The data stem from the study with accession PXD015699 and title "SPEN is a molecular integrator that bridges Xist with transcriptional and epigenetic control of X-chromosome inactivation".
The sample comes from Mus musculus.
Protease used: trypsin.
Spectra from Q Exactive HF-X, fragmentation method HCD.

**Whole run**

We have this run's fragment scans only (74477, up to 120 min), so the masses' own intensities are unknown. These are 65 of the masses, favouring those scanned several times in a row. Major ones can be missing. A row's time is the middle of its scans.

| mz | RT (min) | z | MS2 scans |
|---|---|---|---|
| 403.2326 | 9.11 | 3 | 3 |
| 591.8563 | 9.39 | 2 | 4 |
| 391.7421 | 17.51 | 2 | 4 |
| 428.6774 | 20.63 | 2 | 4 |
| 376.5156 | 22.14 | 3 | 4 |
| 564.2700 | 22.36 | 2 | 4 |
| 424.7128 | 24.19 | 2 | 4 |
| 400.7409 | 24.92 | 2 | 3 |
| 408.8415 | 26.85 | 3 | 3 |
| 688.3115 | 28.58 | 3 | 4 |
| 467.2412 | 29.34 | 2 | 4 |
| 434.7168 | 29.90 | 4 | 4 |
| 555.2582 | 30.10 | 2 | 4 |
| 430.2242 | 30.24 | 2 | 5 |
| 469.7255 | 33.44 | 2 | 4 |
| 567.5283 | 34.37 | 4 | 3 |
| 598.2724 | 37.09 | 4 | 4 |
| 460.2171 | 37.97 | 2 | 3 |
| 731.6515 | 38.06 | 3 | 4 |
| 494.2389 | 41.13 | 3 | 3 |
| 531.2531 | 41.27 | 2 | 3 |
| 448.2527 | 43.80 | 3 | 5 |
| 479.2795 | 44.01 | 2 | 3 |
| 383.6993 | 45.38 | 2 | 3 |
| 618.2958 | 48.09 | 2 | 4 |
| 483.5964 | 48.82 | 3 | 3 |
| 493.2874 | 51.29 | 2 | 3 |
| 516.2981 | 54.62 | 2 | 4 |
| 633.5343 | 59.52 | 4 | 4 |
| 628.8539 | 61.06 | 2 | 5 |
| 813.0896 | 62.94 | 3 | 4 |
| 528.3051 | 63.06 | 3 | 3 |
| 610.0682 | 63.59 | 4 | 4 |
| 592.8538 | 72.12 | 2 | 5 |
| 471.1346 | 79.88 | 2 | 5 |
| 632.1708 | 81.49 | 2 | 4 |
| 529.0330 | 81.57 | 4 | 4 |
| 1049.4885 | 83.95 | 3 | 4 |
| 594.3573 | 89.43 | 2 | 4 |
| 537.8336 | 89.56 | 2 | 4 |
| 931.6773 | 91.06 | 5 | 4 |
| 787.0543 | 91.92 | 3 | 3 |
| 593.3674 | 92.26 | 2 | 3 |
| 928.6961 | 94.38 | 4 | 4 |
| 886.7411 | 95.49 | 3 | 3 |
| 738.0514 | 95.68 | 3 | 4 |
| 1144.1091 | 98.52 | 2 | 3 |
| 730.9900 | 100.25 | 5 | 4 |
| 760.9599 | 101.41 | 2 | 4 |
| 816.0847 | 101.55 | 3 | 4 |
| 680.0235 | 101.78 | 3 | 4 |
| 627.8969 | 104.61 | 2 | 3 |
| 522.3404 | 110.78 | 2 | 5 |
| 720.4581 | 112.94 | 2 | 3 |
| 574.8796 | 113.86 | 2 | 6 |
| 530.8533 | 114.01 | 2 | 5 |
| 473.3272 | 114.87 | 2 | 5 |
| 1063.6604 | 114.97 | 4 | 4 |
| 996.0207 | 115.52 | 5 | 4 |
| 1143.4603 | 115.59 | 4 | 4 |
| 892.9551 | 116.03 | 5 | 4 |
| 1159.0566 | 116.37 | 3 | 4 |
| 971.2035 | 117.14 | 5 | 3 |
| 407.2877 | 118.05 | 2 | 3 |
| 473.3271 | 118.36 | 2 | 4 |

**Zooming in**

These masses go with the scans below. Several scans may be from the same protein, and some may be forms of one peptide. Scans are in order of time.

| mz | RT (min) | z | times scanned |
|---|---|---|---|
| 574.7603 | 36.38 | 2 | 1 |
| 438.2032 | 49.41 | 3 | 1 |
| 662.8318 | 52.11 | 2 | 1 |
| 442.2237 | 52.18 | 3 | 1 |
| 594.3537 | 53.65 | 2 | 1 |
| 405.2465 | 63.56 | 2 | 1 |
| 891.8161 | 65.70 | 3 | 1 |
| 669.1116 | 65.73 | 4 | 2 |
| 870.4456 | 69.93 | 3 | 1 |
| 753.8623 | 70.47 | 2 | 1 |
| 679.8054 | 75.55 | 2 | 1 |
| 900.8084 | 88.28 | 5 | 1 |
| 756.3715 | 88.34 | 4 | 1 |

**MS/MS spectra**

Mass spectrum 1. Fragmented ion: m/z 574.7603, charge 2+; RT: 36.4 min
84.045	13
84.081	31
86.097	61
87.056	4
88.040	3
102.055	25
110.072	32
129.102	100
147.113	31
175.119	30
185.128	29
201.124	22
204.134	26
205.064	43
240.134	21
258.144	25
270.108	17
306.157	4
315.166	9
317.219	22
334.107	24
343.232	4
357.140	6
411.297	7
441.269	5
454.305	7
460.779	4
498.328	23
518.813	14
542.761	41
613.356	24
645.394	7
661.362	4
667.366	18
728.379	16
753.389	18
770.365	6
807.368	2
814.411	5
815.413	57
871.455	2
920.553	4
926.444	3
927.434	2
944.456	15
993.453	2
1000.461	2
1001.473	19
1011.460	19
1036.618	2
Ions assigned: 185.13: y1 +R(+10), 411.30: y3 +IL, 498.33: y4 +S, 613.36: y5 +D, 728.38: y6 +D, 815.41: y7 +S, 944.46: y8 +E, 1001.47: y9 +G, 205.06: b2 +M(ox)G, 334.11: b3 +E, 926.44: y8-H2O, 927.43: y8-NH3, 270.11: b3-CH4SO, 357.14: b4-CH4SO, 542.76: parent-CH4SO(2+), 84.05: immonium E-H2O, 86.10: immonium L/I, 88.04: immonium D, 102.06: immonium E
Candidate sequences:
#1 M(ox)GESDDSILR(+10) | very high, 99%
Protein: Small ribosomal subunit protein eS21 (Rps21, Q9CQR2)

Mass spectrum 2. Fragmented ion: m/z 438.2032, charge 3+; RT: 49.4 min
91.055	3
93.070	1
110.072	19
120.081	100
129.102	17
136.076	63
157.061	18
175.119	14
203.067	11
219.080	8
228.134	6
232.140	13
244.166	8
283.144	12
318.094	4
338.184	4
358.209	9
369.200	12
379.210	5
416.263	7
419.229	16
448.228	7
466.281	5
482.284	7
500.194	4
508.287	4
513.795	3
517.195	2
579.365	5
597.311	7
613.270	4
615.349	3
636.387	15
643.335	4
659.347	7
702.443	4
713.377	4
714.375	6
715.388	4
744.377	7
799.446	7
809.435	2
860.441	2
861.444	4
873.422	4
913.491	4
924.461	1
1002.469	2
Ions assigned: 175.12: y1 +R, 232.14: y2 +G, 369.20: y3 +H, 482.28: y4 +I, 597.31: y5 +D, 744.38: y6 +F, 873.42: y7 +E, 1002.47: y8 +E, 283.14: a2, 110.07: immonium H, 120.08: immonium F, 136.08: immonium Y
Candidate sequences:
#1 FYEEFDIHGR | very high, 99%
Protein: General transcription and DNA repair factor IIH helicase subunit XPD (Ercc2, O08811)
Probable co-eluting peptide: SDDMFAFHGPGK/3 at m/z 436.86, with 203.07: b2, 318.09: b3, 358.21: y4, 713.38: y7, 860.44: y8

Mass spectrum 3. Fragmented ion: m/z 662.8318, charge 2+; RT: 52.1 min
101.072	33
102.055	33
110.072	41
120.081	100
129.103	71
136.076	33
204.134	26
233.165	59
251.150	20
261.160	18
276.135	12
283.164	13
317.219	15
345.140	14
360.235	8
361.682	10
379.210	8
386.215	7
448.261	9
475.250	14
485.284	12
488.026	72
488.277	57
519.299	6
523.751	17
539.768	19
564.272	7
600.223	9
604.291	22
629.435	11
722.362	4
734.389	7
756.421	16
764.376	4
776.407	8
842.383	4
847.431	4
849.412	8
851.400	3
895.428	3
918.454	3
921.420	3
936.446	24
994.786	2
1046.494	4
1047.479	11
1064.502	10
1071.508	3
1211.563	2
Ions assigned: 204.13: y2 +GK, 317.22: y3 +L, 448.26: y4 +M, 519.30: y5 +A, 734.39: y7 +TN, 849.41: y8 +D, 936.45: y9 +S, 1064.50: y10 +Q, 1211.56: y11 +F, 261.16: b2 +LF, 129.10: y1-H2O, 1046.49: y10-H2O, 1047.48: y10-NH3, 523.75: y10-H2O(2+), 233.17: a2, 101.07: immonium Q, 120.08: immonium F
Candidate sequences:
#1 LFQSDTNAMLGK | very high, 99%
Protein: YEATS domain-containing protein 4 (Yeats4, Q9CR11)

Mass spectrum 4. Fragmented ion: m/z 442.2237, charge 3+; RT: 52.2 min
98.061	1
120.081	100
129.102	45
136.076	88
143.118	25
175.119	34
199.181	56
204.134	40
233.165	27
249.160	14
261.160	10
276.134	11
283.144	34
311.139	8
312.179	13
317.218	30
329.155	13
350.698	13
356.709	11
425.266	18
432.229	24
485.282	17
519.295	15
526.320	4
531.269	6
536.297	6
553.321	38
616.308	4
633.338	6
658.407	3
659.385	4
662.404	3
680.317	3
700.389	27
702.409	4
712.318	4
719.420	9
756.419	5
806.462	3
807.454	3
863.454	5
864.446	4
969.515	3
The same neutral mass as scan 3, at another charge and at about the same time. The peaks in common include that scan's b2, y2, y3 and y5.
Ions assigned: 204.13: y2 +GK, 317.22: y3 +L, 519.30: y5 +AM, 633.34: y6 +N, 261.16: b2 +LF, 129.10: y1-H2O, 616.31: y6-NH3, 233.17: a2, 120.08: immonium F
Candidate sequences:
#1 LFQSDTNAMLGK | high, 90%
Protein: YEATS domain-containing protein 4 (Yeats4, Q9CR11)

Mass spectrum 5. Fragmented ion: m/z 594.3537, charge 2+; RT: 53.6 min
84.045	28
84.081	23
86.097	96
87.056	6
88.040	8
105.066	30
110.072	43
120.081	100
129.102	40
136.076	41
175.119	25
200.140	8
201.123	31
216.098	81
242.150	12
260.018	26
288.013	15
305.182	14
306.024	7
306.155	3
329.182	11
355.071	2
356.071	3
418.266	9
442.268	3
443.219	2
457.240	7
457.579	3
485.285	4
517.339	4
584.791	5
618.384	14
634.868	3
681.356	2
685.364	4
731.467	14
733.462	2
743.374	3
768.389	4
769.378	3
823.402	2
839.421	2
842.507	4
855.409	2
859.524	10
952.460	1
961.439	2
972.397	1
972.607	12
Ions assigned: 305.18: y3 +SAK, 418.27: y4 +I, 517.34: y5 +V, 618.38: y6 +T, 731.47: y7 +I, 859.52: y8 +Q, 972.61: y9 +L, 216.10: b2 +SQ, 329.18: b3 +L, 457.24: b4 +Q, 129.10: y1-H2O, 200.14: y2-H2O, 201.12: y2-NH3, 842.51: y8-NH3, 442.27: int(QITV), 84.05: immonium Q-NH3, 84.08: immonium K-NH3, 86.10: immonium L/I
Candidate sequences:
#1 SQLQITVISAK | very high, 99%
Protein: E3 ubiquitin-protein ligase Itchy (Itch, Q8C863)

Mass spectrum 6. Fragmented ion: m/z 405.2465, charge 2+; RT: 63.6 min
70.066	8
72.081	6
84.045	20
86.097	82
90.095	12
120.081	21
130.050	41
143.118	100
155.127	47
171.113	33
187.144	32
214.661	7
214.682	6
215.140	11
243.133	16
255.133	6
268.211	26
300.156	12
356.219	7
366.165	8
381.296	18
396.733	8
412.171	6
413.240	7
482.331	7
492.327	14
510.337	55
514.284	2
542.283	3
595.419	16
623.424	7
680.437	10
Ions assigned: 155.13: y1 +K(+8), 268.21: y2 +I, 680.44: y6, 243.13: b2 +EI, 356.22: b3 +L, 413.24: b4 +G, 542.28: b5 +E, 215.14: a2, 514.28: a5, 396.73: parent-NH3(2+), 300.16: int(LGE), 84.05: immonium E-H2O, 86.10: immonium L/I
Candidate sequences:
#1 EILGEIK(+8) | very low, 30%
#2 ELLGEIK(+8) | very low, 30%
#3 EILGELK(+8) | very low, 30%
Protein: E3 ubiquitin-protein ligase Itchy (Itch, Q8C863) (or a close relative)

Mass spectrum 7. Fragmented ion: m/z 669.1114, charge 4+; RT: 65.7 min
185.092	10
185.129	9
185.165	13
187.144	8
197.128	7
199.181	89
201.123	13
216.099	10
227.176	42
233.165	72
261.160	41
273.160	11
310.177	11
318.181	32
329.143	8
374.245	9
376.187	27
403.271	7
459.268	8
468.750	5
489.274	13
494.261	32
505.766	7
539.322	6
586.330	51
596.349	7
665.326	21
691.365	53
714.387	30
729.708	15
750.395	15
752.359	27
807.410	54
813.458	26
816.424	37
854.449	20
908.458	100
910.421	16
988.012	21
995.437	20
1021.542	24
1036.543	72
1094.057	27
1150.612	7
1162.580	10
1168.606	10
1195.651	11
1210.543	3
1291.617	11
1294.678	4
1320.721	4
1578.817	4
Ions assigned: 310.18: y2 +YK, 494.26: y4 +PS, 665.33: y6 +GN, 752.36: y7 +S, 995.44: y9 +NE, 988.01: y18(2+), 1036.54: y19(2+) +P, 691.37: y19(3+), 1094.06: y20(2+) +D, 729.71: y20(3+), 816.42: y22(3+) +FL, 227.18: b2 +IL, 374.25: b3 +F, 199.18: a2, 185.09: int(PS), 233.17: int(LF-CO), 261.16: int(LF), 376.19: int(FLD), 489.27: int(LFLD)
Candidate sequences:
#1 ILFLDPSGKVRPEIINESGNPSYK | high, 90%
Protein: Thioredoxin domain-containing protein 12 (Txndc12, Q9CQU0)
Probable co-eluting peptide: VAFITGGGSGIGFR/2 at m/z 669.86, with 318.18: b3, 750.40: y8, 807.41: y9, 908.46: y10, 1021.54: y11, 1168.61: y12

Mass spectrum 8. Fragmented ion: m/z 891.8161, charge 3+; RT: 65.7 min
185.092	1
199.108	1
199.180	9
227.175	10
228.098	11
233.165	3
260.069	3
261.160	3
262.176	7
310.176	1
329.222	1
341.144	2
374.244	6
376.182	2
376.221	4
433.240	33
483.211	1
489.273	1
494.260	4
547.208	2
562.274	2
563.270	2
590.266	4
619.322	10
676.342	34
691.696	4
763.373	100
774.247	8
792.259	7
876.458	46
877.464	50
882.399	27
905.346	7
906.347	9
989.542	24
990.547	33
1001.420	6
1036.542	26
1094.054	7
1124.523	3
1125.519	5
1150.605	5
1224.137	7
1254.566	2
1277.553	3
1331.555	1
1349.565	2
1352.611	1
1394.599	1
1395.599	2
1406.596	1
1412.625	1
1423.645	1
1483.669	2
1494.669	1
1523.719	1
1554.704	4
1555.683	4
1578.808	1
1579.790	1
The same neutral mass as scan 7, at another charge and at about the same time. Recurring here: that scan's b2, b3, y2, y4, y19(2+) and y20(2+).
Ions assigned: 310.18: y2 +YK, 199.11: y3(2+) +S, 494.26: y4 +P, 1036.54: y19(2+), 1094.05: y20(2+) +D, 1150.61: y21(2+) +L, 1224.14: y22(2+) +F, 227.18: b2 +IL, 374.24: b3 +F, 199.18: a2
Candidate sequences:
#1 ILFLDPSGKVRPEIINESGNPSYK | high, 90%
Protein: Thioredoxin domain-containing protein 12 (Txndc12, Q9CQU0)

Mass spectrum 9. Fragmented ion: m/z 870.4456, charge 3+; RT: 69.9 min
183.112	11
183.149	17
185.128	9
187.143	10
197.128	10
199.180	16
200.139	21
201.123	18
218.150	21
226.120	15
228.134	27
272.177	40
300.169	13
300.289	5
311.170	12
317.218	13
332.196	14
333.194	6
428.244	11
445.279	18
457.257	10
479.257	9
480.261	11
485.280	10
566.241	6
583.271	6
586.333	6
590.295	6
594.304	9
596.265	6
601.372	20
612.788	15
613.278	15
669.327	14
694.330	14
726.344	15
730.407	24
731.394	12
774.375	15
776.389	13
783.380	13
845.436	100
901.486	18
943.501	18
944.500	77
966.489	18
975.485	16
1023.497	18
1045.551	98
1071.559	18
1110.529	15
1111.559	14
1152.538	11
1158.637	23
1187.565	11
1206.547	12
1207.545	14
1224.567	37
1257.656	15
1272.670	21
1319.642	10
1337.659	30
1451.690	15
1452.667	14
Ions assigned: 218.15: y2 +AK, 317.22: y3 +V, 445.28: y4 +Q, 601.37: y6 +GV, 730.41: y7 +E, 845.44: y8 +D, 944.50: y9 +V, 1045.55: y10 +T, 1158.64: y11 +L, 1272.67: y12 +N, 300.17: b2 +WI, 694.33: b5 +QEH, 1023.50: b8 +LTD, 1110.53: b9 +S, 1224.57: b10 +N, 612.79: b10(2+), 1337.66: b11 +L, 669.33: b11(2+), 1451.69: b12 +N, 726.34: b12(2+), 200.14: y2-H2O, 201.12: y2-NH3, 428.24: y4-NH3, 1206.55: b10-H2O, 1207.55: b10-NH3, 1319.64: b11-H2O, 774.38: b13-NH3(2+), 1187.57: b21-H2O(2+), 272.18: a2, 228.13: int(NL)
Candidate sequences:
#1 WIQEHLTDSNLNLTVDEGVQVAK | very high, 99%
Protein: General transcription and DNA repair factor IIH helicase subunit XPD (Ercc2, O08811)

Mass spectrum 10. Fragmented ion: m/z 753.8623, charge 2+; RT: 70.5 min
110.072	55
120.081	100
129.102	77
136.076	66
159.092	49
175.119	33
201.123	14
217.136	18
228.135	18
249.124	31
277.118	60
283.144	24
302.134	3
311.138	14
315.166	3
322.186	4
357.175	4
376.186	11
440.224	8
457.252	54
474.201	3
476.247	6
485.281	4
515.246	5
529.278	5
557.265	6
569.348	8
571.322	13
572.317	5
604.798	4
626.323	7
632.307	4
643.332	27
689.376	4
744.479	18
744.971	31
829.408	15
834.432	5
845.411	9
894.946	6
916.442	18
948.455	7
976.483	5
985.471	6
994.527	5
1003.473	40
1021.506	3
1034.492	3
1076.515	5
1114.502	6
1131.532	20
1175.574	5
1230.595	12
Ions assigned: 175.12: y1 +R, 457.25: y4 +PNA, 643.33: y5 +W, 829.41: y6 +W, 916.44: y7 +S, 1003.47: y8 +S, 1131.53: y9 +Q, 1230.60: y10 +V, 277.12: b2 +FE, 376.19: b3 +V, 440.22: y4-NH3, 985.47: y8-H2O, 1114.50: y9-NH3, 557.27: y9-H2O(2+), 249.12: a2, 228.14: int(VQ), 315.17: int(VQS), 357.18: int(EVQ), 120.08: immonium F, 159.09: immonium W
Candidate sequences:
#1 FEVQSSWWPNAR | very high, 99%
Protein: 2'-5'-oligoadenylate synthase 1A (Oas1a, P11928)

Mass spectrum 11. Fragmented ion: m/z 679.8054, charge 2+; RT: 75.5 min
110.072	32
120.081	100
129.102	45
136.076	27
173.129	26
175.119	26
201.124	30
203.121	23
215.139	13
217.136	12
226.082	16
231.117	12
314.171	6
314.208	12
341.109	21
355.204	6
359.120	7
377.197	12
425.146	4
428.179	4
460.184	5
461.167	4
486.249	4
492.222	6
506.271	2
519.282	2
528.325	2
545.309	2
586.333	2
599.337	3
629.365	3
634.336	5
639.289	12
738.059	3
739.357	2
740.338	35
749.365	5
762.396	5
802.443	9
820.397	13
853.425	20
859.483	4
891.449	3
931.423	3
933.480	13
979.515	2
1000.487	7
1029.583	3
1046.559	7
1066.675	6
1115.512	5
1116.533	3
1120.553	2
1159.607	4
Ions assigned: 175.12: y1 +R, 377.20: y3 +AM, 492.22: y4 +D, 639.29: y5 +F, 740.34: y6 +T, 853.43: y7 +L, 1000.49: y8 +F, 1115.51: y9 +D, 359.12: b3 +END, 226.08: b2-H2O, 341.11: b3-H2O, 215.14: int(LT), 120.08: immonium F
Candidate sequences:
#1 ENDFLTFDAMR | very high, 99%
Protein: General transcription and DNA repair factor IIH helicase subunit XPD (Ercc2, O08811)

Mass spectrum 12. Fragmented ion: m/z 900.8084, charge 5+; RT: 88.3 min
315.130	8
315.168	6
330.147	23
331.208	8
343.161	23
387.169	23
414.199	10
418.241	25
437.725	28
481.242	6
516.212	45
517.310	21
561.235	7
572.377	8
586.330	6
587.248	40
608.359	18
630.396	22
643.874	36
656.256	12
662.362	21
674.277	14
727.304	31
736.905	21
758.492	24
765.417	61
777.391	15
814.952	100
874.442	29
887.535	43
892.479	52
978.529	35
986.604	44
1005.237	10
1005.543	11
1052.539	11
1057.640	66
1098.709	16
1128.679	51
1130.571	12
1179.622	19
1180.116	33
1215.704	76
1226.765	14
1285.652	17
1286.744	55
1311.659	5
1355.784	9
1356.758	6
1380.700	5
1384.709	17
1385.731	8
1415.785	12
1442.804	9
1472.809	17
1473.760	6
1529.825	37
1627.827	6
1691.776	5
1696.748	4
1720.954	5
Ions assigned: 662.36: y6, 777.39: y7 +D, 874.44: y8 +P, 437.73: y8(2+), 481.24: y9(2+) +S, 1691.78: b15, 1696.75: b29(2+), 330.15: b3-H2O
Candidate sequences:
#1 FAESTEISELSHNFVMVNLEDEEEPRDEDFSPDGGYIPR | low, 60%
Protein: Thioredoxin domain-containing protein 12 (Txndc12, Q9CQU0), if the peptide is right

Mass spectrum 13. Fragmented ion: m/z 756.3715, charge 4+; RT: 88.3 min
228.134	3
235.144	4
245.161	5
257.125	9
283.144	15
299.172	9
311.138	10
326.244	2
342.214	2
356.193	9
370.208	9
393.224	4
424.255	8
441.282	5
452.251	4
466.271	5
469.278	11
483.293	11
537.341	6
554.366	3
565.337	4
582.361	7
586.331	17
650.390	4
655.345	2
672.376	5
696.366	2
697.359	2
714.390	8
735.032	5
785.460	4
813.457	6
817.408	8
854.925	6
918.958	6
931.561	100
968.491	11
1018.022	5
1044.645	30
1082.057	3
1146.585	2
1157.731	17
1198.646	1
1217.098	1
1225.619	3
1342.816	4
Ions assigned: 393.22: y3 +AFR, 283.14: y5(2+) +GD, 854.93: y15(2+), 918.96: y16(2+) +Q, 968.49: y17(2+) +V, 1018.02: y18(2+) +V, 1082.06: y19(2+) +Q, 1146.59: y20(2+) +E, 1225.62: y22(2+) +SA, 817.41: y22(3+), 311.14: b2 +YF, 1217.10: y22-NH3(2+)
Candidate sequences:
#1 YFYVSAEQVVQGMKEAQERLTGDAFR | high, 90%
Protein: Thioredoxin domain-containing protein 12 (Txndc12, Q9CQU0)
Probable co-eluting peptide: VAGQLLPLAYNLLK/2 at m/z 756.96, with 228.13: b3, 356.19: b4, 469.28: b5, 582.36: b6, 650.39: y5, 931.56: y8, 1044.65: y9, 1157.73: y10, 1342.82: y12

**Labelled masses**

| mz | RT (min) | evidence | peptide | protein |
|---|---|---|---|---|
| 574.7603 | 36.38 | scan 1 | M(ox)GESDDSILR(+10) | Rps21 |
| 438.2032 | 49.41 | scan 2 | FYEEFDIHGR | Ercc2 |
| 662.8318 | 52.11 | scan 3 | LFQSDTNAMLGK | Yeats4 |
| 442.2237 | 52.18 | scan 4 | LFQSDTNAMLGK | Yeats4 |
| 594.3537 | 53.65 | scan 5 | SQLQITVISAK | Itch |
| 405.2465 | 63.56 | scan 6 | EILGEIK(+8) (I or L uncertain) | Itch (or a close relative) |
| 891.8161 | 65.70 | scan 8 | ILFLDPSGKVRPEIINESGNPSYK | Txndc12 |
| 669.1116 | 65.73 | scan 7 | ILFLDPSGKVRPEIINESGNPSYK | Txndc12 |
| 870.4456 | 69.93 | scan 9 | WIQEHLTDSNLNLTVDEGVQVAK | Ercc2 |
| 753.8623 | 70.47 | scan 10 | FEVQSSWWPNAR | Oas1a |
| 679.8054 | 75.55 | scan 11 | ENDFLTFDAMR | Ercc2 |
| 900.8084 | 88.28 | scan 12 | FAESTEISELSHNFVMVNLEDEEEPRDEDFSPDGGYIPR (uncertain) | Txndc12, if the peptide is right |
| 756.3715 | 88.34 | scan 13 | YFYVSAEQVVQGMKEAQERLTGDAFR | Txndc12 |

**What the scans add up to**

- Scans 2, 9 and 11: 3 peptides of General transcription and DNA repair factor IIH helicase subunit XPD (Ercc2, O08811). These scans cover residues 157-166, 648-658 and 696-718 of its 760 residues.
- Scans 5 and 6: 2 peptides of E3 ubiquitin-protein ligase Itchy (Itch, Q8C863). These scans cover residues 18-28 and 671-677 of its 864 residues. 1 of the peptides could also come from a close relative.
- Scans 7, 8 and 13: 2 peptides of Thioredoxin domain-containing protein 12 (Txndc12, Q9CQU0). These scans cover residues 113-162 of its 170 residues. Scan 12 may belong here too.